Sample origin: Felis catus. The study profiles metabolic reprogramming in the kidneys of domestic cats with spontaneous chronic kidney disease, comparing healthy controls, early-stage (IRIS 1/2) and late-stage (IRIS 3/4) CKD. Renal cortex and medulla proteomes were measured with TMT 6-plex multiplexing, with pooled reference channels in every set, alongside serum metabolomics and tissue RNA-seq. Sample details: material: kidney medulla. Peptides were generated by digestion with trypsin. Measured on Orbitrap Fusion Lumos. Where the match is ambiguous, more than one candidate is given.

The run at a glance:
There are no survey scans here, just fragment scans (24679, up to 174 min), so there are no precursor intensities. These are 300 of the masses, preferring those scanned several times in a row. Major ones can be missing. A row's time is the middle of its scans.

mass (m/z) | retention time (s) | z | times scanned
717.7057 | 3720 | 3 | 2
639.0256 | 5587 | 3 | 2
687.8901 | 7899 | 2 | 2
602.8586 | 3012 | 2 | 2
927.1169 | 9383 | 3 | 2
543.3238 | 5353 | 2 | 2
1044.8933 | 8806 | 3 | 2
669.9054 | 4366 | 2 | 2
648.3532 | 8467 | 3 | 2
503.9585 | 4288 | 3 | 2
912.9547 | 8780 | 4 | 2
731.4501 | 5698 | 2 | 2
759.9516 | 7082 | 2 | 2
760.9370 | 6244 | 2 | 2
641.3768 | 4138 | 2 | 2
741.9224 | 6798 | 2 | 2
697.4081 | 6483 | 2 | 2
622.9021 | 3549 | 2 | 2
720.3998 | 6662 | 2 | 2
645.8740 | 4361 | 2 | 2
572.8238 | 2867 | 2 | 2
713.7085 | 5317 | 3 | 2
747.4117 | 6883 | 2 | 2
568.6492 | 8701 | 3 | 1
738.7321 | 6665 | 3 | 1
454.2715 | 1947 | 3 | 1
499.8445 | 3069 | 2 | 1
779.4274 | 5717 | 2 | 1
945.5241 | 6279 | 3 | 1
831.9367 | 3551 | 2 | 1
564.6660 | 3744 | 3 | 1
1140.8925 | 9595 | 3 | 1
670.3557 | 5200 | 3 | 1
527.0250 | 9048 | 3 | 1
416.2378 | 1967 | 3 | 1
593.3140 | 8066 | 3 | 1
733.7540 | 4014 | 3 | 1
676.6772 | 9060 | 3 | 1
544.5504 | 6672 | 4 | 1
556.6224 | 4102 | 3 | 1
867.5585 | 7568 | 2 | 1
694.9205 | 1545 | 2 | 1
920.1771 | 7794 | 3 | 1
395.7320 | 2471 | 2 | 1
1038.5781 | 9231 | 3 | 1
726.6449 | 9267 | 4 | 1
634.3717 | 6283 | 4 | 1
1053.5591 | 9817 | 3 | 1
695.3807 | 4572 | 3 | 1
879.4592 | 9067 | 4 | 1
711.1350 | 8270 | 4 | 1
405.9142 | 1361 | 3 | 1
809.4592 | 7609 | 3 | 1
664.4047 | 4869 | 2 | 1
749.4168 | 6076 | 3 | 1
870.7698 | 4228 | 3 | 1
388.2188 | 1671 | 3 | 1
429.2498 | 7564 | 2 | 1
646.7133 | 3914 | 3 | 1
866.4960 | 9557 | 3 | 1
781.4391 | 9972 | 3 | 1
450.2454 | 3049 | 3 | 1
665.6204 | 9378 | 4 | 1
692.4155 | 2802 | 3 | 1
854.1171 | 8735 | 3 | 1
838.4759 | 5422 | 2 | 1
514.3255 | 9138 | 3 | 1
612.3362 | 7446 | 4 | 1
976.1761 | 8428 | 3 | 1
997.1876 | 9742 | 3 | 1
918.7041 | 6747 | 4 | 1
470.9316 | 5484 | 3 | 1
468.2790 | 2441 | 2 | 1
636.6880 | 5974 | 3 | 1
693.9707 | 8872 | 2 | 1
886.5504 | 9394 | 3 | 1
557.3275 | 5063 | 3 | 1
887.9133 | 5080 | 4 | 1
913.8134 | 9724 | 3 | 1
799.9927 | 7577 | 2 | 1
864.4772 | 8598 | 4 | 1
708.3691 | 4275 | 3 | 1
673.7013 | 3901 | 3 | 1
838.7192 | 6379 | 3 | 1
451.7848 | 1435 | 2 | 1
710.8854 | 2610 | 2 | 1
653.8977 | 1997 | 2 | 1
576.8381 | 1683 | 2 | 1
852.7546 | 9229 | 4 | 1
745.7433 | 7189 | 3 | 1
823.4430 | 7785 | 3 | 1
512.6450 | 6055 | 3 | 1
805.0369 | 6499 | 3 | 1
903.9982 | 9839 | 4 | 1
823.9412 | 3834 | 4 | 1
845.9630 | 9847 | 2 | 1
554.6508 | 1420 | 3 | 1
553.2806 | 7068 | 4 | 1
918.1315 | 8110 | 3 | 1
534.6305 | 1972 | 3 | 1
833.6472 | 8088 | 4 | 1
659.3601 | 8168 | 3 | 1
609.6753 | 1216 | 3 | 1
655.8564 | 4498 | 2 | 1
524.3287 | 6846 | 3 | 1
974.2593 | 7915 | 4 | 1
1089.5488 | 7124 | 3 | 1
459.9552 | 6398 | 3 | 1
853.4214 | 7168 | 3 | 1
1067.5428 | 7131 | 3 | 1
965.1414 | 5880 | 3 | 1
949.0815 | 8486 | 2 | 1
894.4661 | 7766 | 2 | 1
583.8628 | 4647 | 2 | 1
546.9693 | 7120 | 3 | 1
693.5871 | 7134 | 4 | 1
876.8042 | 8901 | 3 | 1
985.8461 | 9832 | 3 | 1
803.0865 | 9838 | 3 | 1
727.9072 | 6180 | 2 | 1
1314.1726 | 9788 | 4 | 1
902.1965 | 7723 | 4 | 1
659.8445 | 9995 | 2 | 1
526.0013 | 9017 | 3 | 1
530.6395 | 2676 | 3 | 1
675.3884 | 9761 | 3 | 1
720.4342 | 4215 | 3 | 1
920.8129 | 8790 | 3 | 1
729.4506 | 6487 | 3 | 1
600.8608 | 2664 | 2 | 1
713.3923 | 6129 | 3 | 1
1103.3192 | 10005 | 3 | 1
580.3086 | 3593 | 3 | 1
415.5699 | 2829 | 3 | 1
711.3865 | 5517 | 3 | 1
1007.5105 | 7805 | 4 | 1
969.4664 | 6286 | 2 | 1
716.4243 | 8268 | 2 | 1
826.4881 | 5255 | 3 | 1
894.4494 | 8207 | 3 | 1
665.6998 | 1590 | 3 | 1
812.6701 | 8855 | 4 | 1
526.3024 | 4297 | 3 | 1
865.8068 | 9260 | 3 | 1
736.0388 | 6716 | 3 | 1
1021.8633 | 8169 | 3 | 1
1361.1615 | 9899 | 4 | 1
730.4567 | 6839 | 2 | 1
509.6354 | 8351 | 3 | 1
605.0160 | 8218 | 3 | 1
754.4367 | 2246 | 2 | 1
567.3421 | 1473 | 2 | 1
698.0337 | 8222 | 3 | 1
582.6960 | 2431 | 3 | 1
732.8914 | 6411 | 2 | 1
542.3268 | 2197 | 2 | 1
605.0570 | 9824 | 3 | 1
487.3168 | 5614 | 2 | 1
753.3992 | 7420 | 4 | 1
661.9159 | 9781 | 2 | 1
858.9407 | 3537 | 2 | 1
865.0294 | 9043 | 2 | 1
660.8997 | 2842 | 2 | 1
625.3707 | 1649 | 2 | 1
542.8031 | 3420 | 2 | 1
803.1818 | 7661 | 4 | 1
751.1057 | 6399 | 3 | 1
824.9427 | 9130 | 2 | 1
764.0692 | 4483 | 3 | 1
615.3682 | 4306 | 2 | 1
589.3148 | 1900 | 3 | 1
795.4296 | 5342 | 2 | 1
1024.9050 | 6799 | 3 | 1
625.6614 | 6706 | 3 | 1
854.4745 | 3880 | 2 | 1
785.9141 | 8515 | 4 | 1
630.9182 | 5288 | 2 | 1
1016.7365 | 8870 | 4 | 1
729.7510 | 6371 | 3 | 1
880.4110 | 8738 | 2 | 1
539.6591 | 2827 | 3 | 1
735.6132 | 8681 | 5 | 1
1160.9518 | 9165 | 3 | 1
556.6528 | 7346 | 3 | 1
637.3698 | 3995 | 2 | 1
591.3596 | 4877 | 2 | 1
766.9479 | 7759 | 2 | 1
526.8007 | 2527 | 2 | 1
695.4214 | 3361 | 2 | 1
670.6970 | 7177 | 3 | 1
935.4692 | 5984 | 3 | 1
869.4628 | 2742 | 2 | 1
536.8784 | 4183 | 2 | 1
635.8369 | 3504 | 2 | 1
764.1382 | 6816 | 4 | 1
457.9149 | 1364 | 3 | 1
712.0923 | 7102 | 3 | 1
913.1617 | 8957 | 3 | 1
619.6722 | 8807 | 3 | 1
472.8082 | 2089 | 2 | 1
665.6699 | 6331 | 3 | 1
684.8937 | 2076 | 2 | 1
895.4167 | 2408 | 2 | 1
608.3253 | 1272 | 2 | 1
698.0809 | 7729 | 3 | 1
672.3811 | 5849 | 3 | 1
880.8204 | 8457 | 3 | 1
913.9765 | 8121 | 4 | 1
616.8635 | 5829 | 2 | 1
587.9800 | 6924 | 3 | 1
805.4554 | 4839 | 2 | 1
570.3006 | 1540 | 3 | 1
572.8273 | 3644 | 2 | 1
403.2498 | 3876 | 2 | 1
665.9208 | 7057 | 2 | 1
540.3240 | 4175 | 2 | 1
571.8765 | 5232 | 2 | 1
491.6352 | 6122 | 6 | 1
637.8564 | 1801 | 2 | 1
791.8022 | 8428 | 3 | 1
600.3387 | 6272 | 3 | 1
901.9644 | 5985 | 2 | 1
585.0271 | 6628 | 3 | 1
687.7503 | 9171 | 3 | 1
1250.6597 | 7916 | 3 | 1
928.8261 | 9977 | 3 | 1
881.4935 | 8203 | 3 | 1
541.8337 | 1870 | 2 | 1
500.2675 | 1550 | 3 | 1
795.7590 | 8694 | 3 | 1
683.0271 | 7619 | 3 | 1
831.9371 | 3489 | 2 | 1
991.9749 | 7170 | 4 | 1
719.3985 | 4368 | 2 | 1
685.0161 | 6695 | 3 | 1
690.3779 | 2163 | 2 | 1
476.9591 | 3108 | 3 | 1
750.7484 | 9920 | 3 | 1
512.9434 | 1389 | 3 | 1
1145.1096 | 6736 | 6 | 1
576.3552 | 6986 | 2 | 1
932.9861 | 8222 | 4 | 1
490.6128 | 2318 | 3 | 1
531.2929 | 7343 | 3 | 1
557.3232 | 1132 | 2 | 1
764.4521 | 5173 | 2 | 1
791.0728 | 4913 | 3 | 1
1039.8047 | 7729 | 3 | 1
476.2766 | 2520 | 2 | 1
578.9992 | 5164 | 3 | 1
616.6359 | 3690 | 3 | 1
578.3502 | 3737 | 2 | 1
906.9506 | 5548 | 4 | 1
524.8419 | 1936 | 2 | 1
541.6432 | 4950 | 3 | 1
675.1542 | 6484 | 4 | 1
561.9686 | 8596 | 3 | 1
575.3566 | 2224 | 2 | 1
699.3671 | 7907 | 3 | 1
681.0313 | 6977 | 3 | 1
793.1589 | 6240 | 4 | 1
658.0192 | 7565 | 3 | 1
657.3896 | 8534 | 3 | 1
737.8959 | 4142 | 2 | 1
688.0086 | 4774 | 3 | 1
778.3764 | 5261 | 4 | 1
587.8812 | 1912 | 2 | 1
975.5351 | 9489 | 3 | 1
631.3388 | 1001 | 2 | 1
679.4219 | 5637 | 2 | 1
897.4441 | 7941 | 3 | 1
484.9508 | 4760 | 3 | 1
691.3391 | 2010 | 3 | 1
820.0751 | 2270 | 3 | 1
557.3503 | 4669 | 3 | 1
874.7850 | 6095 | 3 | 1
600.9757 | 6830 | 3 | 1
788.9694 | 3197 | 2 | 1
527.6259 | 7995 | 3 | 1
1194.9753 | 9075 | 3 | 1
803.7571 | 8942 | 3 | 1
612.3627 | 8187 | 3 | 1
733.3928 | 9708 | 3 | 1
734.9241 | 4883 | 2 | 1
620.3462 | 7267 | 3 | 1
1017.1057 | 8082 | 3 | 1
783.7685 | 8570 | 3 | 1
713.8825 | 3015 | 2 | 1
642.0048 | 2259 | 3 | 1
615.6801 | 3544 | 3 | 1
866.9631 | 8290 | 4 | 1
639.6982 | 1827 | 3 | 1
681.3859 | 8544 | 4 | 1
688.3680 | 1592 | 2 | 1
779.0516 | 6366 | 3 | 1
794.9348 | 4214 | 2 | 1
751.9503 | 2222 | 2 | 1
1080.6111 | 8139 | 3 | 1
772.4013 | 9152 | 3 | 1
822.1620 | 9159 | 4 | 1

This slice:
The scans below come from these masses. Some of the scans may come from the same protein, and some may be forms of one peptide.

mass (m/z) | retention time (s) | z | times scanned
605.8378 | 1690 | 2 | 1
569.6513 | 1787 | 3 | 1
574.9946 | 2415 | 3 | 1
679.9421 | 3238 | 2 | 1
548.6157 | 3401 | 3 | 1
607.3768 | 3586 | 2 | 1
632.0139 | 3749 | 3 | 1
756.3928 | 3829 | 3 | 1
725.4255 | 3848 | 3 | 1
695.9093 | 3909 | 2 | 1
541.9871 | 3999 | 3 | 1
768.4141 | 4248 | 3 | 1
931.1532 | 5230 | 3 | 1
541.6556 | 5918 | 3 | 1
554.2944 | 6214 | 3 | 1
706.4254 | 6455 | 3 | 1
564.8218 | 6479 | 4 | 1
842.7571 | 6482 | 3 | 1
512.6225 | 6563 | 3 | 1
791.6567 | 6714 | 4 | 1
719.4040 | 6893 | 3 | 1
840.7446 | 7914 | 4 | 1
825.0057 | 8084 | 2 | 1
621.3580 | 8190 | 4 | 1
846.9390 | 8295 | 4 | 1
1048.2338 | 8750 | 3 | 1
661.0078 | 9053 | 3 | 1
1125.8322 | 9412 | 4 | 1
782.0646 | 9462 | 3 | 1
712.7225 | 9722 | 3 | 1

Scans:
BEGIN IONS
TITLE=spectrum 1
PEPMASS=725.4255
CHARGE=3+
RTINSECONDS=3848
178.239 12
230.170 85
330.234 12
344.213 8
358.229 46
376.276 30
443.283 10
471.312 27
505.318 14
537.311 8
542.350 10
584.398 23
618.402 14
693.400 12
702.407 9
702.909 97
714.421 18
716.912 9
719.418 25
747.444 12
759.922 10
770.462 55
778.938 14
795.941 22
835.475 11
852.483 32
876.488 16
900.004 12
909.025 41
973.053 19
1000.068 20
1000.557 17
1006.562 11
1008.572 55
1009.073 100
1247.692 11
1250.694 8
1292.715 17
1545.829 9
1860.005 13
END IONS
ID: [TMT6plex]-QLIADGNK[TMT6plex]EELEK[TMT6plex]
Chance of being right: 99%
Ion assignments: tag ion at 230.170; a1 at 330.234; b1 at 358.229; y1 at 376.276; b2 at 471.312; y2 at 505.318; b3 at 584.398; y3 at 618.402; y8^2+ at 702.909; b9^2+ at 714.421; p-18^3+ at 719.418; y4 at 747.444; b5 at 770.462; b10^2+ at 778.938; y10^2+ at 795.941; b11^2+ at 835.475; y11^2+ at 852.483; y5 at 876.488; b12^2+ at 900.004; y12^2+ at 909.025

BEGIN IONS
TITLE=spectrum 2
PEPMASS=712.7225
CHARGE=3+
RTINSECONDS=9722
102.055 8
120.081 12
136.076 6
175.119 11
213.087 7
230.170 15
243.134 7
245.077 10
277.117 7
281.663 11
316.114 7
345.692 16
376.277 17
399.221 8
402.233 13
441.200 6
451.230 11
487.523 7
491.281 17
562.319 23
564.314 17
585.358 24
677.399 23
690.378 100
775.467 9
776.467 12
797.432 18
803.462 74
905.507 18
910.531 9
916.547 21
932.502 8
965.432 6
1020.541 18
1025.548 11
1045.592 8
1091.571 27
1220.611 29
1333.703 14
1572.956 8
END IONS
ID: [TMT6plex]-NFAQIIEADEVLLFER
Chance of being right: 99%
Ion assignments: imm. E at 102.055; imm. F at 120.081; y1 at 175.119; tag ion at 230.170; internal IE at 243.134; internal DE at 245.077; internal FE at 277.117; internal EAD at 316.114; y3 at 451.230; b2 at 491.281; b3 at 562.319; y4 at 564.314; y5 at 677.399; b4 at 690.378; a5 at 775.467; y6 at 776.467; b5 at 803.462; y7 at 905.507; b6 at 916.547; y8 at 1020.541; b7 at 1045.592; y9 at 1091.571; y10 at 1220.611; y11 at 1333.703

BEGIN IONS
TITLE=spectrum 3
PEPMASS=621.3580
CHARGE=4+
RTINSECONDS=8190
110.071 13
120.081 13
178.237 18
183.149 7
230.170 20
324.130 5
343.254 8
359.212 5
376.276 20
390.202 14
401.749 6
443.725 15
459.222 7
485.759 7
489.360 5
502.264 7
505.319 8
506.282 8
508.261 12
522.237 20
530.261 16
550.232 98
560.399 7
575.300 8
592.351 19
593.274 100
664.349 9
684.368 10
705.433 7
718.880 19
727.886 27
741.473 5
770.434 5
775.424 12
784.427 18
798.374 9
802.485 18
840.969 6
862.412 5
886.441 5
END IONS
ID: [TMT6plex]-QC[Carbamidomethyl]RPDPLTGLSLLPLSEK[TMT6plex]
Chance of being right: 99%
Ion assignments: tag ion at 230.170; y1 at 376.276; y5^2+ at 401.749; b5^2+ at 443.725; y2 at 505.319; y3 at 592.351; b10^2+ at 684.368; y4 at 705.433; b11-18^2+ at 718.880; b11^2+ at 727.886; b12-18^2+ at 775.424; b12^2+ at 784.427; y5 at 802.485; b13^2+ at 840.969; b5 at 886.441

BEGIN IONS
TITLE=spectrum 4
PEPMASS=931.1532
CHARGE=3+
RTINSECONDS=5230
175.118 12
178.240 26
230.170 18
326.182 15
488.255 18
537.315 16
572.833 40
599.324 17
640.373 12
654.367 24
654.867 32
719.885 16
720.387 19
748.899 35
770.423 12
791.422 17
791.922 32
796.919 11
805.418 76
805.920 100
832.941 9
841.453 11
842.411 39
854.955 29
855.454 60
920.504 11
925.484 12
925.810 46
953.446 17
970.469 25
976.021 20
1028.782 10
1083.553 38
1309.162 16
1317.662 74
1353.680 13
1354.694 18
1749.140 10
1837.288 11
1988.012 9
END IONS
ID: [TMT6plex]-EEVK[TMT6plex]EAYMGNVLQGGEGQAPAR
Chance of being right: 99%
Ion assignments: y1 at 175.118; tag ion at 230.170; y3-17 at 326.182; b2 at 488.255; b5^2+ at 537.315; b6^2+ at 572.833; y6 at 599.324; b7^2+ at 654.367; b7^2+ iso1 at 654.867; b8^2+ at 719.885; b8^2+ iso1 at 720.387; b10^2+ at 805.418; b10^2+ iso1 at 805.920; y9 at 842.411; b11^2+ at 854.955; p-17^3+ at 925.484; y10-17 at 953.446; y10 at 970.469; y11 at 1083.553; b21^2+ at 1309.162; y14 at 1353.680; y14 iso1 at 1354.694

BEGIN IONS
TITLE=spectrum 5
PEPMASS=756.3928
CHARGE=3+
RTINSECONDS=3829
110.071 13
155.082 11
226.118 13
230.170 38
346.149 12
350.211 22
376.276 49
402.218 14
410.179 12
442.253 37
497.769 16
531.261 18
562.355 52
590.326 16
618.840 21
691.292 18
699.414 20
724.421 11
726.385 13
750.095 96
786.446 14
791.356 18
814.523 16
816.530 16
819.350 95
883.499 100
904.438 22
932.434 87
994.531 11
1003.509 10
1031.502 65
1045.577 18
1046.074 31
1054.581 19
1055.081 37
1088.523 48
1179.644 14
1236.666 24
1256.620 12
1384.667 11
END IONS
ID: [TMT6plex]-GDEC[Carbamidomethyl]QLVGPAQPSHWK[TMT6plex]
Chance of being right: 99%
Ion assignments: imm. H at 110.071; internal GP at 155.082; internal QP at 226.118; tag ion at 230.170; y3^2+ at 350.211; y1 at 376.276; b2 at 402.218; y5^2+ at 442.253; y6-17^2+ at 497.769; b3 at 531.261; y2 at 562.355; y8^2+ at 590.326; y9^2+ at 618.840; b4 at 691.292; y3 at 699.414; y4 at 786.446; a5 at 791.356; b5 at 819.350; y5 at 883.499; a6 at 904.438; b6 at 932.434; y6-17 at 994.531; a7 at 1003.509; b7 at 1031.502; b8 at 1088.523; y8 at 1179.644; y9 at 1236.666; b10 at 1256.620; b11 at 1384.667

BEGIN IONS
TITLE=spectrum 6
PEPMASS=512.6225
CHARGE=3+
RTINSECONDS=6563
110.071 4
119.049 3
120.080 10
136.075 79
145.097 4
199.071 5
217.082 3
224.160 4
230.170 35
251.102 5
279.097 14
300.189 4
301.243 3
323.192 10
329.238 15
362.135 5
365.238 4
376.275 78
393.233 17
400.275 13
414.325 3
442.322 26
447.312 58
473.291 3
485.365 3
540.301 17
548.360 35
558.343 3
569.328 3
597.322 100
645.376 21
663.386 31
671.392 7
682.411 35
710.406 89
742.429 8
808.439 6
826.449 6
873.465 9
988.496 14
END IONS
ID: [TMT6plex]-YFGIYDTAK[TMT6plex]
Chance of being right: 99%
Ion assignments: imm. F at 120.080; imm. Y at 136.075; internal DT-18 at 199.071; internal DT at 217.082; y2^2+ at 224.160; tag ion at 230.170; internal YD-28 at 251.102; internal YD at 279.097; y4-18^2+ at 323.192; a1 at 365.238; y1 at 376.275; b1 at 393.233; y2 at 447.312; b2 at 540.301; y3 at 548.360; a3 at 569.328; b3 at 597.322; y4-18 at 645.376; y4 at 663.386; a4 at 682.411; b4 at 710.406; y5-18 at 808.439; y5 at 826.449; b5 at 873.465; b6 at 988.496

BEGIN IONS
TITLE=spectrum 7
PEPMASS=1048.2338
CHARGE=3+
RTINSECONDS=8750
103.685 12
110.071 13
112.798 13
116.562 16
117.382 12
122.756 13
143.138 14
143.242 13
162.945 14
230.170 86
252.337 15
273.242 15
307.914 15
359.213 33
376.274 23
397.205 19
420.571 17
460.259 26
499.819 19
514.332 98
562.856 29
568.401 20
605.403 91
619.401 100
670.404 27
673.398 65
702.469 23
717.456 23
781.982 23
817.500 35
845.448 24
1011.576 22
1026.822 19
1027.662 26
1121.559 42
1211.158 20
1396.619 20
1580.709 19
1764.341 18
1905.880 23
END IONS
ID: [TMT6plex]-ETPLK[TMT6plex]PIPVEALC[Carbamidomethyl]DFEGDQGLISR
Chance of being right: 99%
Ion assignments: tag ion at 230.170; b1 at 359.213; b2 at 460.259; b5^2+ at 514.332; b6^2+ at 562.856; internal PLK[TMT6plex] at 568.401; b7^2+ at 619.401; b4 at 670.404; y6 at 673.398; b9^2+ at 717.456; b10^2+ at 781.982; b11^2+ at 817.500; y8 at 845.448; b14^2+ at 1011.576; b5 at 1027.662; y10 at 1121.559; y12 at 1396.619; y17 at 1905.880

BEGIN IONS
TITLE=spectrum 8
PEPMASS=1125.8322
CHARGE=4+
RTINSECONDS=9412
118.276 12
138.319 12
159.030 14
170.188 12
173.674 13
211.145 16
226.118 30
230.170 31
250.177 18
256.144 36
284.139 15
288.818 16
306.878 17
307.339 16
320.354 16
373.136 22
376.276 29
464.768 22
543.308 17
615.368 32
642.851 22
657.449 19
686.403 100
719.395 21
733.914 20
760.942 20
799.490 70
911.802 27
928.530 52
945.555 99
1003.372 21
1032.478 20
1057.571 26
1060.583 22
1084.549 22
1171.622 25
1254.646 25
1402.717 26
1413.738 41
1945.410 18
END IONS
ID: [TMT6plex]-GISQAIEENLEPWPQAWDDSLLNGSPLLHDPSASINK[TMT6plex]
Chance of being right: 90%
Ion assignments: internal PL at 211.145; internal PQ at 226.118; tag ion at 230.170; internal PW-28 at 256.144; internal PW at 284.139; internal EEN at 373.136; y1 at 376.276; y7-17^2+ at 464.768; b4 at 615.368; b5 at 686.403; y12^2+ at 760.942; b6 at 799.490; b7 at 928.530; y7 at 945.555; b8 at 1057.571; y8 at 1060.583; b9 at 1171.622; y21^2+ at 1254.646; y24^2+ at 1402.717; b11 at 1413.738

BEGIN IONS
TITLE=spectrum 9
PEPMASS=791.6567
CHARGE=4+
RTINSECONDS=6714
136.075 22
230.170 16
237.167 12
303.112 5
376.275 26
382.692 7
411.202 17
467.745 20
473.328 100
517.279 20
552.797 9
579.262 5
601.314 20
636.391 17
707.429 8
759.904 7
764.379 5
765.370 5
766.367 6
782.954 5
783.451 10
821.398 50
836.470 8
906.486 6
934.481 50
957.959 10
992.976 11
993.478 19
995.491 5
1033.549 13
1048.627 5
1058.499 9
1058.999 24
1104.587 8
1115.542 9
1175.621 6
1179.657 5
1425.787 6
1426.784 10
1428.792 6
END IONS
ID: [TMT6plex]-EGGQYGLVAAC[Carbamidomethyl]AAGGQGHAMIVEAYPK[TMT6plex]
Chance of being right: 99%
Ion assignments: imm. Y at 136.075; tag ion at 230.170; y2^2+ at 237.167; internal AAC[Carbamidomethyl] at 303.112; y1 at 376.275; y2 at 473.328; b4 at 601.314; y3 at 636.391; y4 at 707.429; b5 at 764.379; b6 at 821.398; y5 at 836.470; a7 at 906.486; b7 at 934.481; b19^2+ at 992.976; b19^2+ iso1 at 993.478; b8 at 1033.549; y7 at 1048.627; b20^2+ at 1058.499; b9 at 1104.587; b10 at 1175.621; y8 at 1179.657

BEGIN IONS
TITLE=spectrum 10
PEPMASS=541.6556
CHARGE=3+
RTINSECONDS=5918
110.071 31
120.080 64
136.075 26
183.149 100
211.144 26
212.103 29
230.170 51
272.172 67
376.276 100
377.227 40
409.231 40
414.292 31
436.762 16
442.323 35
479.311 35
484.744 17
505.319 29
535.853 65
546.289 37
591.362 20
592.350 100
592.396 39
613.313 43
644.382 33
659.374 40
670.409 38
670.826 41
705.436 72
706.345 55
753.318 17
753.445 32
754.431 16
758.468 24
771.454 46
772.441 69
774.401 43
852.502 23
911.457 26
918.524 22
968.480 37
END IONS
ID: [TMT6plex]-ALQQTFLSEK[TMT6plex]
Chance of being right: 99%
Ion assignments: imm. F at 120.080; tag ion at 230.170; y1 at 376.276; b2 at 414.292; y2 at 505.319; y3 at 592.350; b4 at 670.409; y4 at 705.436; b5-18 at 753.445; b5-17 at 754.431; b5 at 771.454; y5 at 852.502; b6 at 918.524

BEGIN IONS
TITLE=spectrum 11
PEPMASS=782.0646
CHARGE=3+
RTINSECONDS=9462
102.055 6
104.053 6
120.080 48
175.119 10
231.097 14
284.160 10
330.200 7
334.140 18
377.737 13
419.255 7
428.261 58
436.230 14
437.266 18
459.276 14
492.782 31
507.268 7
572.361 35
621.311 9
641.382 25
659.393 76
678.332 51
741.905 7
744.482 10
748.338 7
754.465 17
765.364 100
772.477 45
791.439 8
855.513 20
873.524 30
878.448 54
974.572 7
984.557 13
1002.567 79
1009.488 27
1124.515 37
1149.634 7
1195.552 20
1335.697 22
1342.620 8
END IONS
ID: [TMT6plex]-AGTLSITEFADMLSGNAGGFR
Chance of being right: 99%
Ion assignments: imm. E at 102.055; imm. M at 104.053; imm. F at 120.080; y1 at 175.119; internal TE at 231.097; internal FAD at 334.140; y4 at 436.230; b3 at 459.276; y5 at 507.268; b4 at 572.361; y6 at 621.311; b5-18 at 641.382; b5 at 659.393; y7 at 678.332; a6 at 744.482; y8-17 at 748.338; b6-18 at 754.465; y8 at 765.364; b6 at 772.477; b7-18 at 855.513; b7 at 873.524; y9 at 878.448; a8 at 974.572; b8-18 at 984.557; b8 at 1002.567; y10 at 1009.488; y11 at 1124.515; b9 at 1149.634; y12 at 1195.552; b11 at 1335.697; y13 at 1342.620

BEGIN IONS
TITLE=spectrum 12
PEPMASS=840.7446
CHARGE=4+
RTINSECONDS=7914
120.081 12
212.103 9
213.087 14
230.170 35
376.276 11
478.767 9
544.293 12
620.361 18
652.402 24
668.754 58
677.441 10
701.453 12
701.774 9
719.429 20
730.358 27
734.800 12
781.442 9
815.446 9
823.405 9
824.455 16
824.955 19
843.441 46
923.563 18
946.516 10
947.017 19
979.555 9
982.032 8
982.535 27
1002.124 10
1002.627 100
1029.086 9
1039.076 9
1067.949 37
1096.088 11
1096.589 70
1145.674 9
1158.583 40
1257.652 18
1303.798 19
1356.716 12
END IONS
ID: [TMT6plex]-AQDEGLLSDVVPFK[TMT6plex]VPGK[TMT6plex]DTVTK[TMT6plex]
Chance of being right: 90%
Ion assignments: imm. F at 120.081; tag ion at 230.170; y1 at 376.276; b3 at 544.293; y8^2+ at 652.402; y12^3+ at 668.754; y4 at 677.441; internal VPFK[TMT6plex] at 701.453; y13^3+ at 701.774; b5 at 730.358; y14^3+ at 734.800; a6 at 815.446; b6 at 843.441; b14^2+ at 979.555; y12^2+ at 1002.627; b15^2+ at 1029.086; b9 at 1158.583; b10 at 1257.652; y8 at 1303.798; b11 at 1356.716

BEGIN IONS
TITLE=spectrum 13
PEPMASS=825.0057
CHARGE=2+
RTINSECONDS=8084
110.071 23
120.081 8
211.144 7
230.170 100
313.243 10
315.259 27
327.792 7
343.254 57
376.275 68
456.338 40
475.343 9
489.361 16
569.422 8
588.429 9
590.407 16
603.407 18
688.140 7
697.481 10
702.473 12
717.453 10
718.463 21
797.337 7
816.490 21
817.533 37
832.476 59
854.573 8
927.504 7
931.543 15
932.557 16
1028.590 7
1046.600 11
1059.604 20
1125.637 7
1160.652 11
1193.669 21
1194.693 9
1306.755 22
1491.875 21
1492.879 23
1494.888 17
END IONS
ID: [TMT6plex]-LLFNDVQTLK[TMT6plex]
Chance of being right: 99%
Ion assignments: imm. F at 120.081; tag ion at 230.170; a1 at 315.259; b1 at 343.254; y1 at 376.275; b2 at 456.338; y2 at 489.361; y3 at 590.407; b3 at 603.407; b4 at 717.453; y4 at 718.463; p-17^2+ at 816.490; y5 at 817.533; b5 at 832.476; b6 at 931.543; y6 at 932.557; y7-18 at 1028.590; y7 at 1046.600; b7 at 1059.604; b8 at 1160.652; y8 at 1193.669; y9 at 1306.755

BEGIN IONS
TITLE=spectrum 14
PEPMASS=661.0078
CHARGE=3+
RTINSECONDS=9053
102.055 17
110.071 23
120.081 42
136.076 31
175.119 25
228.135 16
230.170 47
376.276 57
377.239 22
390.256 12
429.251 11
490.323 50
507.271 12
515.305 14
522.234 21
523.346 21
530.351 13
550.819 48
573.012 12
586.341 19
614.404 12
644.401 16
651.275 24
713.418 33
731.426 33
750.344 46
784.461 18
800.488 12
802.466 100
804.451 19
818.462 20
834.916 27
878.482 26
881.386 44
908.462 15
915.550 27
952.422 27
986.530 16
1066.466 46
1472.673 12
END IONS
ID: [TMT6plex]-FIPGSALNAMVETMDR
Chance of being right: 99%
Ion assignments: imm. E at 102.055; imm. F at 120.081; y1 at 175.119; internal LN at 228.135; tag ion at 230.170; b1 at 377.239; b2 at 490.323; y4 at 522.234; b4 at 644.401; y5 at 651.275; b5-18 at 713.418; b5 at 731.426; y6 at 750.344; b6-18 at 784.461; b6 at 802.466; y7 at 881.386; b7 at 915.550; y8 at 952.422; y9 at 1066.466

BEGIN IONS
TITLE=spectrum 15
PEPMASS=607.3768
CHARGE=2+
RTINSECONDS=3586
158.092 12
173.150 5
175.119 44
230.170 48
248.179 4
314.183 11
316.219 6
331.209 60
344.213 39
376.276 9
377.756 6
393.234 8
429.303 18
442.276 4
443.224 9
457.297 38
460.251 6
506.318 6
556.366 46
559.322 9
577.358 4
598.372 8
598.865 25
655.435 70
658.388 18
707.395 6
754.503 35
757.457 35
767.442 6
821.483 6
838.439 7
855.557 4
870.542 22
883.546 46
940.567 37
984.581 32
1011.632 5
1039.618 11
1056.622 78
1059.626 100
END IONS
ID: [TMT6plex]-NIVVVEGVR
Chance of being right: 99%
Ion assignments: y1-17 at 158.092; y1 at 175.119; tag ion at 230.170; y3-17 at 314.183; a1 at 316.219; y3 at 331.209; b1 at 344.213; a2 at 429.303; y4-17 at 443.224; b2 at 457.297; y4 at 460.251; b3 at 556.366; y5 at 559.322; p-18^2+ at 598.372; p-17^2+ at 598.865; b4 at 655.435; y6 at 658.388; b5 at 754.503; y7 at 757.457; y8 at 870.542; b6 at 883.546; b7 at 940.567

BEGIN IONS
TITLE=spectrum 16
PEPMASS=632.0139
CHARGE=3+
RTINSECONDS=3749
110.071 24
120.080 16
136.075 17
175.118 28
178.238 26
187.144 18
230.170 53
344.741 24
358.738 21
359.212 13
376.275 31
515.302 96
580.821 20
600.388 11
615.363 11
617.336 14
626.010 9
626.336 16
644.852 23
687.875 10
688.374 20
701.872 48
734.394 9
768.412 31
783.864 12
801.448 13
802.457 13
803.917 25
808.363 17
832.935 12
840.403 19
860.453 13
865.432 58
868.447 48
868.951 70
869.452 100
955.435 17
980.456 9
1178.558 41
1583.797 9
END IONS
ID: [TMT6plex]-EK[TMT6plex]PTDMQNFGLR
Chance of being right: 99%
Ion assignments: imm. F at 120.080; y1 at 175.118; tag ion at 230.170; b2^2+ at 358.738; b1 at 359.212; b5^2+ at 515.302; b6^2+ at 580.821; p-18^3+ at 626.010; p-17^3+ at 626.336; b7^2+ at 644.852; b8^2+ at 701.872; y6 at 734.394; y11^2+ at 768.412; b10^2+ at 803.917; b11^2+ at 860.453; y7 at 865.432; y8 at 980.456; y10 at 1178.558

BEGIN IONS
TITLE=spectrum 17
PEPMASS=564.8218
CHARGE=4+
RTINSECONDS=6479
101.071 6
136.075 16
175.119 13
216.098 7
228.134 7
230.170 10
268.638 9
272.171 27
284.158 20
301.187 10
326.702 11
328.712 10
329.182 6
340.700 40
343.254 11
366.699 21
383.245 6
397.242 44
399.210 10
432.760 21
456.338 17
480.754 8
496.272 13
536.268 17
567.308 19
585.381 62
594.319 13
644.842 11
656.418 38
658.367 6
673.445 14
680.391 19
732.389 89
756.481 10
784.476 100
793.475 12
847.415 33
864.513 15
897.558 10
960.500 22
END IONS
ID: [TMT6plex]-LLEAQIATGGIIDPVHSHR
Chance of being right: 99%
Ion assignments: imm. Q at 101.071; y1 at 175.119; internal TGG at 216.098; internal GGI at 228.134; tag ion at 230.170; y4^2+ at 268.638; internal TGGI at 329.182; b1 at 343.254; y6^2+ at 366.699; y3 at 399.210; b2 at 456.338; y8^2+ at 480.754; y4 at 536.268; b3 at 585.381; y11^2+ at 594.319; y12^2+ at 644.842; b4 at 656.418; y6 at 732.389; a5 at 756.481; b5 at 784.476; y7 at 847.415; b6 at 897.558; y8 at 960.500

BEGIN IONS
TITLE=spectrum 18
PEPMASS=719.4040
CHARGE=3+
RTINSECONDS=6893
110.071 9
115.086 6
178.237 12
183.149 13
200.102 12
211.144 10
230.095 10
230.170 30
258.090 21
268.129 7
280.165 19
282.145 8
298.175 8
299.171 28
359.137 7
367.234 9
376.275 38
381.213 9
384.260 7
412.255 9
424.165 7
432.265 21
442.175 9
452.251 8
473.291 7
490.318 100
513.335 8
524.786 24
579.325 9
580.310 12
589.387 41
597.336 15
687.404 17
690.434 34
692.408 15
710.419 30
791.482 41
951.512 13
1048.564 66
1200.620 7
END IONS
ID: QAVLGAGLPLSTPC[Carbamidomethyl]TTVNK[TMT6plex]
Chance of being right: 99%
Ion assignments: internal LP-28 at 183.149; b2 at 200.102; internal LP at 211.144; internal PC[Carbamidomethyl]-28 at 230.095; tag ion at 230.170; internal PC[Carbamidomethyl] at 258.090; internal PLS-18 at 280.165; b3-17 at 282.145; internal PLS at 298.175; b3 at 299.171; internal TPC[Carbamidomethyl] at 359.137; y1 at 376.275; a4 at 384.260; b4 at 412.255; b5-17 at 452.251; y2-17 at 473.291; y2 at 490.318; y7^2+ at 524.786; b7-18 at 579.325; b7-17 at 580.310; y3 at 589.387; b7 at 597.336; y4 at 690.434; b8-18 at 692.408; b8 at 710.419; y5 at 791.482; y6 at 951.512; y7 at 1048.564

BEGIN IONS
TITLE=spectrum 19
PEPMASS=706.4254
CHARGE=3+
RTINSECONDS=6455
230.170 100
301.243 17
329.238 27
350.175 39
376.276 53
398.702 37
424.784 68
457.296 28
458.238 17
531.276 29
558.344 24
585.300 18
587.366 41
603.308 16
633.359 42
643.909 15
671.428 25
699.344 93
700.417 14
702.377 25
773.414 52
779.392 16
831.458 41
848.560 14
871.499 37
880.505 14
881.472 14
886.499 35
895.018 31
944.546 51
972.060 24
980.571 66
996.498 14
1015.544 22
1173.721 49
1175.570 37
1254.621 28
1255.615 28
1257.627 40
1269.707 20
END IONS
ID: [TMT6plex]-VQTLC[Carbamidomethyl]LPLDK[TMT6plex]DK[TMT6plex]
Chance of being right: 99%
Ion assignments: tag ion at 230.170; a1 at 301.243; b1 at 329.238; y1 at 376.276; y3^2+ at 424.784; b2 at 457.296; b3 at 558.344; y6^2+ at 587.366; y7^2+ at 643.909; b4 at 671.428; p-18^3+ at 700.417; b5 at 831.458; y3 at 848.560; b11^2+ at 871.499; y11-17^2+ at 886.499; y11^2+ at 895.018; b6 at 944.546; y6 at 1173.721; b9 at 1269.707
Further peaks fit a co-eluting peptide: [TMT6plex]-WDFTPC[Carbamidomethyl]K[TMT6plex], 2+, precursor 706.38. Ions: b2 at 531.276; y3 at 633.359; b4 at 779.392; y5 at 881.472; y6 at 996.498

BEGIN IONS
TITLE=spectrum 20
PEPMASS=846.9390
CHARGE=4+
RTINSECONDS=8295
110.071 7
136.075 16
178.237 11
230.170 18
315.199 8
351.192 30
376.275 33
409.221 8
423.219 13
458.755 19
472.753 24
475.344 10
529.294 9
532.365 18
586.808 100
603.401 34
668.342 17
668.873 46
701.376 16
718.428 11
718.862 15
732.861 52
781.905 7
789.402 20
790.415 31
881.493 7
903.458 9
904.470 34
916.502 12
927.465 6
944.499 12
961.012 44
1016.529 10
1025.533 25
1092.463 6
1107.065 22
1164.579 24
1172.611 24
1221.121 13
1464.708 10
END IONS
ID: [TMT6plex]-RAEDGSVIDYELIDQDARDLYDAGVK[TMT6plex]
Chance of being right: 99%
Ion assignments: imm. Y at 136.075; tag ion at 230.170; b4^2+ at 351.192; y1 at 376.275; b6^2+ at 423.219; b7^2+ at 472.753; y2 at 475.344; b8^2+ at 529.294; y3 at 532.365; b9^2+ at 586.808; y4 at 603.401; b10^2+ at 668.342; y10^2+ at 668.873; b4 at 701.376; y5 at 718.428; b11^2+ at 732.861; y12-17^2+ at 781.905; b12^2+ at 789.402; y12^2+ at 790.415; y6 at 881.493; b14^2+ at 903.458; y14^2+ at 904.470; a7 at 916.502; b7-17 at 927.465; b7 at 944.499; y15^2+ at 961.012; y16-18^2+ at 1016.529; y16^2+ at 1025.533; y17^2+ at 1107.065; y18^2+ at 1164.579; b9 at 1172.611; y19^2+ at 1221.121; b11 at 1464.708

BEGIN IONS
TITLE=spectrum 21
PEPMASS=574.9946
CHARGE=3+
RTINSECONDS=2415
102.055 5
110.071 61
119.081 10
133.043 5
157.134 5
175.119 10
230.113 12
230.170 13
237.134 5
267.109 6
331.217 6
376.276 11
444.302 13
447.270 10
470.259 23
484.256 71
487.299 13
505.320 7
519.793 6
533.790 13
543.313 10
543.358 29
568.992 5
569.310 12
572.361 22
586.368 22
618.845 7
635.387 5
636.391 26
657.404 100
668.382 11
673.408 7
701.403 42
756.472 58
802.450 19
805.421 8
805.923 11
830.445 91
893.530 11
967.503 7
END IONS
ID: [TMT6plex]-TLQEEHVAVAQLR
Chance of being right: 99%
Ion assignments: imm. E at 102.055; imm. H at 110.071; y1 at 175.119; tag ion at 230.170; internal HV at 237.134; internal EH at 267.109; b1 at 331.217; b2 at 444.302; y8^2+ at 447.270; b6^2+ at 484.256; y4 at 487.299; b7^2+ at 533.790; p-18^3+ at 568.992; b8^2+ at 569.310; b3 at 572.361; y5 at 586.368; b9^2+ at 618.845; y6 at 657.404; a4 at 673.408; b4 at 701.403; y7 at 756.472; a5 at 802.450; b5 at 830.445; y8 at 893.530; b6 at 967.503

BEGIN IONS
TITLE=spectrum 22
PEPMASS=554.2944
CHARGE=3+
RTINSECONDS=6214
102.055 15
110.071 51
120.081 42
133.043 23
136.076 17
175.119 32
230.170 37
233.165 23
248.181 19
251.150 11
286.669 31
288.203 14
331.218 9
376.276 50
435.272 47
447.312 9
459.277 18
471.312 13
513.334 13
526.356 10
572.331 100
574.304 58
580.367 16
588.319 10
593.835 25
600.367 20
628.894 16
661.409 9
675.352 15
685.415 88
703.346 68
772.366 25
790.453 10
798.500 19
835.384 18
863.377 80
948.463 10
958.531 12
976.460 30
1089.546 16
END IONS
ID: [TMT6plex]-TQDEC[Carbamidomethyl]ILHFLR
Chance of being right: 99%
Ion assignments: imm. E at 102.055; imm. H at 110.071; imm. F at 120.081; imm. C(cam) at 133.043; y1 at 175.119; tag ion at 230.170; internal LH at 251.150; y4^2+ at 286.669; y2 at 288.203; b1 at 331.218; y3 at 435.272; b2 at 459.277; y4 at 572.331; b3 at 574.304; a4 at 675.352; y5 at 685.415; b4 at 703.346; y6 at 798.500; a5 at 835.384; b5 at 863.377; a6 at 948.463; y7 at 958.531; b6 at 976.460; b7 at 1089.546

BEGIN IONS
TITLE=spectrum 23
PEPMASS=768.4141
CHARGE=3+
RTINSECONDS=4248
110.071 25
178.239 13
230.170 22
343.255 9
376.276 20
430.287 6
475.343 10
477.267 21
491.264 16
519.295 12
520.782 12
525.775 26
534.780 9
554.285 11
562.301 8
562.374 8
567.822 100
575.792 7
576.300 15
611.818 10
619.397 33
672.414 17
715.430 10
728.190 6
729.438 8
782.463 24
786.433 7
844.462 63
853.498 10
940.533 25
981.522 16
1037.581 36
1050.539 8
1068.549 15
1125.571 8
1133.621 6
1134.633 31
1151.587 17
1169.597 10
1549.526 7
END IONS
ID: [TMT6plex]-LSLEGDHSTPPSAYGSVK[TMT6plex]
Chance of being right: 99%
Ion assignments: imm. H at 110.071; tag ion at 230.170; b1 at 343.255; y1 at 376.276; b2 at 430.287; y2 at 475.343; b7^2+ at 491.264; y8^2+ at 519.295; b8-18^2+ at 525.775; b8^2+ at 534.780; y3 at 562.374; y9^2+ at 567.822; b9-18^2+ at 576.300; y4 at 619.397; b4 at 672.414; b5 at 729.438; y5 at 782.463; b6 at 844.462; y6 at 853.498; y7 at 940.533; b7 at 981.522; y8 at 1037.581; b8-18 at 1050.539; b8 at 1068.549; y9 at 1134.633; b9-18 at 1151.587; b9 at 1169.597

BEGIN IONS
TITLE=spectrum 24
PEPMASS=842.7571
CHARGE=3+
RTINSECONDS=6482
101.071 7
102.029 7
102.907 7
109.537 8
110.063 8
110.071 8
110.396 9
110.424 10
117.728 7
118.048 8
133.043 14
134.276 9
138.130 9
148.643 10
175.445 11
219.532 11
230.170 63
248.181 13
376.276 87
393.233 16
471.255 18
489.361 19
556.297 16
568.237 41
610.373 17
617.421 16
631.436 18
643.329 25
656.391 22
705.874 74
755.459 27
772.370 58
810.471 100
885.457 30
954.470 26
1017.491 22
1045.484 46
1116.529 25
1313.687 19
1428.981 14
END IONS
ID: [TMT6plex]-YYSELC[Carbamidomethyl]APPGNSDPEQLK[TMT6plex]
Chance of being right: 99%
Ion assignments: imm. Q at 101.071; imm. C(cam) at 133.043; tag ion at 230.170; y1 at 376.276; b1 at 393.233; y6-17^2+ at 471.255; y2 at 489.361; b2 at 556.297; internal PPGNSD at 568.237; y3 at 617.421; b3 at 643.329; y11^2+ at 705.874; b4 at 772.370; b5 at 885.457; a6 at 1017.491; b6 at 1045.484; b7 at 1116.529; y10 at 1313.687

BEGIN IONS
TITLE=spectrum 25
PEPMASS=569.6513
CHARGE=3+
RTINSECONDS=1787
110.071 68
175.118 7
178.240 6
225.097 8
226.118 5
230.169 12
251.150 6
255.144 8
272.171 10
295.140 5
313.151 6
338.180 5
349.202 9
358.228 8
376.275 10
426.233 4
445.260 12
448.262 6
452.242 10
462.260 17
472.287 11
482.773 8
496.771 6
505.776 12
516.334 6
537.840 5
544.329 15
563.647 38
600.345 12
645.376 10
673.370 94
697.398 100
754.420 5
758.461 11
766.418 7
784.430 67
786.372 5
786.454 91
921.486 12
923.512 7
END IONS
ID: [TMT6plex]-QSVELHSPQSLPR
Chance of being right: 99%
Ion assignments: imm. H at 110.071; y1 at 175.118; internal HS at 225.097; internal PQ at 226.118; tag ion at 230.169; internal LH at 251.150; y2-17 at 255.144; y2 at 272.171; internal SPQ-18 at 295.140; internal SPQ at 313.151; internal LHS at 338.180; y6^2+ at 349.202; b1 at 358.228; internal PQSL at 426.233; b2 at 445.260; y8-18^2+ at 452.242; b6^2+ at 462.260; y4 at 472.287; b7-18^2+ at 496.771; b7^2+ at 505.776; a3 at 516.334; b3 at 544.329; p-18^3+ at 563.647; y5 at 600.345; a4 at 645.376; b4 at 673.370; y6 at 697.398; a5 at 758.461; y7-18 at 766.418; y7 at 784.430; b5 at 786.454; y8 at 921.486; b6 at 923.512

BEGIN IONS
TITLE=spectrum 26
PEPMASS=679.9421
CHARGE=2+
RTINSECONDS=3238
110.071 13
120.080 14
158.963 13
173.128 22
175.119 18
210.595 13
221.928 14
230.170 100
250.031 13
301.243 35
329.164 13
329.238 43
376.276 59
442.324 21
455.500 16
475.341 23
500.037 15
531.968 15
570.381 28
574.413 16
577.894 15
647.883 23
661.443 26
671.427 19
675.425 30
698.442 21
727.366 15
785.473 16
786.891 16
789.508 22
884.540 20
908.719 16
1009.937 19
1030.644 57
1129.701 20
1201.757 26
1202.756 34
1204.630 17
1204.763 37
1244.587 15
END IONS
ID: [TMT6plex]-VLQQSVVK[TMT6plex]
Chance of being right: 99%
Ion assignments: tag ion at 230.170; a1 at 301.243; b1 at 329.238; y1 at 376.276; b2 at 442.324; y2 at 475.341; b3 at 570.381; y3 at 574.413; y4 at 661.443; p-17^2+ at 671.427; b4 at 698.442; b5 at 785.473; y5 at 789.508; b6 at 884.540; y7 at 1030.644

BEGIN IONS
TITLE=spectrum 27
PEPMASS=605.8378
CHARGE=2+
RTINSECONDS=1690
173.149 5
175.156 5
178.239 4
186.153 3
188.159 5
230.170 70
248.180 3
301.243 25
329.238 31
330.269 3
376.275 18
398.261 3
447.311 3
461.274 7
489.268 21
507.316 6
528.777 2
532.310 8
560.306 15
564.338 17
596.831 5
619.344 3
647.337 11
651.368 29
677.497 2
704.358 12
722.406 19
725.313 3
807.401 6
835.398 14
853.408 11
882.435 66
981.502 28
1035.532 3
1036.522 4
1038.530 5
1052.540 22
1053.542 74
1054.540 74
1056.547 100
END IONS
ID: [TMT6plex]-VC[Carbamidomethyl]ASGMK[TMT6plex]
Chance of being right: 99%
Ion assignments: tag ion at 230.170; a1 at 301.243; b1 at 329.238; y1 at 376.275; a2 at 461.274; b2 at 489.268; y2 at 507.316; a3 at 532.310; b3 at 560.306; y3 at 564.338; p-18^2+ at 596.831; a4 at 619.344; b4 at 647.337; y4 at 651.368; b5 at 704.358; y5 at 722.406; a6 at 807.401; b6 at 835.398; y6 at 882.435

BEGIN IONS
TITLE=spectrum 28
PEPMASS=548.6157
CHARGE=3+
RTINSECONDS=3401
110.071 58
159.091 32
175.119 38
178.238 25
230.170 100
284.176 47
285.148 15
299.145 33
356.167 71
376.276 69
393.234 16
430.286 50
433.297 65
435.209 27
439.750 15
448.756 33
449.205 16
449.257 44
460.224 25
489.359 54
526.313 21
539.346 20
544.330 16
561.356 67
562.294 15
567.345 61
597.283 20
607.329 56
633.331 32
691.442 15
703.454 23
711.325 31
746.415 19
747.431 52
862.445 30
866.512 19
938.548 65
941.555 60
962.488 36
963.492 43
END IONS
ID: [TMT6plex]-DDHNWWQGK[TMT6plex]
Chance of being right: 99%
Ion assignments: imm. H at 110.071; imm. W at 159.091; tag ion at 230.170; b3^2+ at 299.145; b4^2+ at 356.167; y1 at 376.276; y2 at 433.297; b5^2+ at 449.205; b2 at 460.224; y3-17 at 544.330; y3 at 561.356; b3 at 597.283; b4 at 711.325; y4 at 747.431

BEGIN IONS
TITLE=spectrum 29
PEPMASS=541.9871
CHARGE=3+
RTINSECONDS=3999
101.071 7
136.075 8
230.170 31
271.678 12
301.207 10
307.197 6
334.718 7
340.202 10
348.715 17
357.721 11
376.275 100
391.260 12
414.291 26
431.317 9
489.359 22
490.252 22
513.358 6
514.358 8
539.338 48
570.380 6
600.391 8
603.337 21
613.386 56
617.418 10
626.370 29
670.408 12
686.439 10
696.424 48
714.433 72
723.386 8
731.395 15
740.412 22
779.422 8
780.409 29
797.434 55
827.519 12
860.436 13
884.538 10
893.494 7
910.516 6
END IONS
ID: [TMT6plex]-ALQATIGNSYK[TMT6plex]
Chance of being right: 99%
Ion assignments: imm. Q at 101.071; imm. Y at 136.075; tag ion at 230.170; b1 at 301.207; y1 at 376.275; b2 at 414.291; a3 at 514.358; y2 at 539.338; b4 at 613.386; y3 at 626.370; a5 at 686.439; b5-18 at 696.424; b5 at 714.433; y4-17 at 723.386; y4 at 740.412; y5-18 at 779.422; y5-17 at 780.409; y5 at 797.434; b6 at 827.519; b7 at 884.538; y6-17 at 893.494; y6 at 910.516

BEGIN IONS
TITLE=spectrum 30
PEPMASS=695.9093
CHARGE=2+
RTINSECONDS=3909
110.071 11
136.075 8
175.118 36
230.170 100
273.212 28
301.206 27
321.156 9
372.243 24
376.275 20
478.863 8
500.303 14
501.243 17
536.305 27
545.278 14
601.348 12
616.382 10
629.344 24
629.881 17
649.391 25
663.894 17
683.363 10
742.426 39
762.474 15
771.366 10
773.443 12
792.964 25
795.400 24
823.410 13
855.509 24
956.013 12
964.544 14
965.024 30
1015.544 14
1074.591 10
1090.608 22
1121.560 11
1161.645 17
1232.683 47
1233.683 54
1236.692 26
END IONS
ID: [TMT6plex]-AAQELLC[Carbamidomethyl]K[TMT6plex]
Chance of being right: 99%
Ion assignments: tag ion at 230.170; a1 at 273.212; b1 at 301.206; b2 at 372.243; y1 at 376.275; b3 at 500.303; y2 at 536.305; a4 at 601.348; b4 at 629.344; y3 at 649.391; b5 at 742.426; y4 at 762.474; b6 at 855.509; b7 at 1015.544; y7 at 1090.608

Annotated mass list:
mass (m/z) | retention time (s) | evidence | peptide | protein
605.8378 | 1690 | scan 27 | [TMT6plex]-VC[Carbamidomethyl]ASGMK[TMT6plex] | ACAT1
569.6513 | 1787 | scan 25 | [TMT6plex]-QSVELHSPQSLPR | AQP2
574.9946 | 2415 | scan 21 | [TMT6plex]-TLQEEHVAVAQLR | PYGM
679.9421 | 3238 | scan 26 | [TMT6plex]-VLQQSVVK[TMT6plex] | PDCL3
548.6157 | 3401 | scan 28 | [TMT6plex]-DDHNWWQGK[TMT6plex] | CASK
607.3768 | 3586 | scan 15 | [TMT6plex]-NIVVVEGVR | HADHB
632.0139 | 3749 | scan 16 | [TMT6plex]-EK[TMT6plex]PTDMQNFGLR | SMARCC2
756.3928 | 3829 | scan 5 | [TMT6plex]-GDEC[Carbamidomethyl]QLVGPAQPSHWK[TMT6plex] | PYGM
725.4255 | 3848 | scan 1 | [TMT6plex]-QLIADGNK[TMT6plex]EELEK[TMT6plex] | PGM2
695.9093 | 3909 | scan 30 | [TMT6plex]-AAQELLC[Carbamidomethyl]K[TMT6plex] | PPL
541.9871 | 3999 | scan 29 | [TMT6plex]-ALQATIGNSYK[TMT6plex] | LAMP1
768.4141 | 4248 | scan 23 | [TMT6plex]-LSLEGDHSTPPSAYGSVK[TMT6plex] | ANXA2
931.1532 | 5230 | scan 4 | [TMT6plex]-EEVK[TMT6plex]EAYMGNVLQGGEGQAPAR | ACAT1
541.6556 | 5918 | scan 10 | [TMT6plex]-ALQQTFLSEK[TMT6plex] | PYGM
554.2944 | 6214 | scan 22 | [TMT6plex]-TQDEC[Carbamidomethyl]ILHFLR | SMARCC2
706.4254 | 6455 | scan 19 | [TMT6plex]-VQTLC[Carbamidomethyl]LPLDK[TMT6plex]DK[TMT6plex] | PLVAP
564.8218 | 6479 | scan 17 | [TMT6plex]-LLEAQIATGGIIDPVHSHR | PYGM
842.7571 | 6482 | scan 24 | [TMT6plex]-YYSELC[Carbamidomethyl]APPGNSDPEQLK[TMT6plex] | PGM2
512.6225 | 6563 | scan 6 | [TMT6plex]-YFGIYDTAK[TMT6plex] | SLC25A4
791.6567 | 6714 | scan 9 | [TMT6plex]-EGGQYGLVAAC[Carbamidomethyl]AAGGQGHAMIVEAYPK[TMT6plex] | HADHB
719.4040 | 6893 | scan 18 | QAVLGAGLPLSTPC[Carbamidomethyl]TTVNK[TMT6plex] | ACAT1
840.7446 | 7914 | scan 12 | [TMT6plex]-AQDEGLLSDVVPFK[TMT6plex]VPGK[TMT6plex]DTVTK[TMT6plex] | HADHB
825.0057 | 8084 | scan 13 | [TMT6plex]-LLFNDVQTLK[TMT6plex] | PYGM
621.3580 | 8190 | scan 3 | [TMT6plex]-QC[Carbamidomethyl]RPDPLTGLSLLPLSEK[TMT6plex] | PYGM
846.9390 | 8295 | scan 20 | [TMT6plex]-RAEDGSVIDYELIDQDARDLYDAGVK[TMT6plex] | ANXA2
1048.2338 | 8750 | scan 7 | [TMT6plex]-ETPLK[TMT6plex]PIPVEALC[Carbamidomethyl]DFEGDQGLISR | PPL
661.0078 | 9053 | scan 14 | [TMT6plex]-FIPGSALNAMVETMDR | IARS2
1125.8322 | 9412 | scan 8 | [TMT6plex]-GISQAIEENLEPWPQAWDDSLLNGSPLLHDPSASINK[TMT6plex] | PGM2
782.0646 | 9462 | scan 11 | [TMT6plex]-AGTLSITEFADMLSGNAGGFR | PYGM
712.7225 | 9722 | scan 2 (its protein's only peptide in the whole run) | [TMT6plex]-NFAQIIEADEVLLFER | RRAGA (rests on one peptide)

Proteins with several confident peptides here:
- Scans 1, 8 and 24: 3 peptides of Phosphoglucomutase 2 (PGM2, A0ABI7YVM4). These scans cover residues 37-49, 191-227 and 568-585 of its 612 residues.
- Scans 3, 5, 10, 11, 13, 17 and 21: 7 peptides of Plectin (PYGM, A0ABI7VTX6). These scans cover residues 840-849, 1211-1226, 1981-1993, 2876-2885, 3191-3209, 3584-3601 and 4610-4630 of its 4933 residues.
- Scans 4, 18 and 27: 3 peptides of Acetyl-CoA acetyltransferase, mitochondrial (ACAT1, A0ABI7XE45). These scans cover residues 84-131 of its 427 residues.
- Scans 7 and 30: 2 peptides of Periplakin (PPL, A0ABI7WEE3). These scans cover residues 346-353 and 411-434 of its 1769 residues.
- Scans 9, 12 and 15: 3 peptides of Trifunctional enzyme subunit beta, mitochondrial (HADHB, A0ABI7XL76). These scans cover residues 88-96, 290-312 and 483-509 of its 509 residues.
- Scans 16 and 22: 2 peptides of SWI/SNF related, matrix associated, actin dependent regulator of chromatin subfamily c member 2 (SMARCC2, A0ABI7ZTV6). These scans cover residues 567-578 and 631-641 of its 1214 residues.
- Scans 20 and 23: 2 peptides of Annexin (ANXA2, A0ABI8A2I2). These scans cover residues 39-56 and 207-232 of its 367 residues.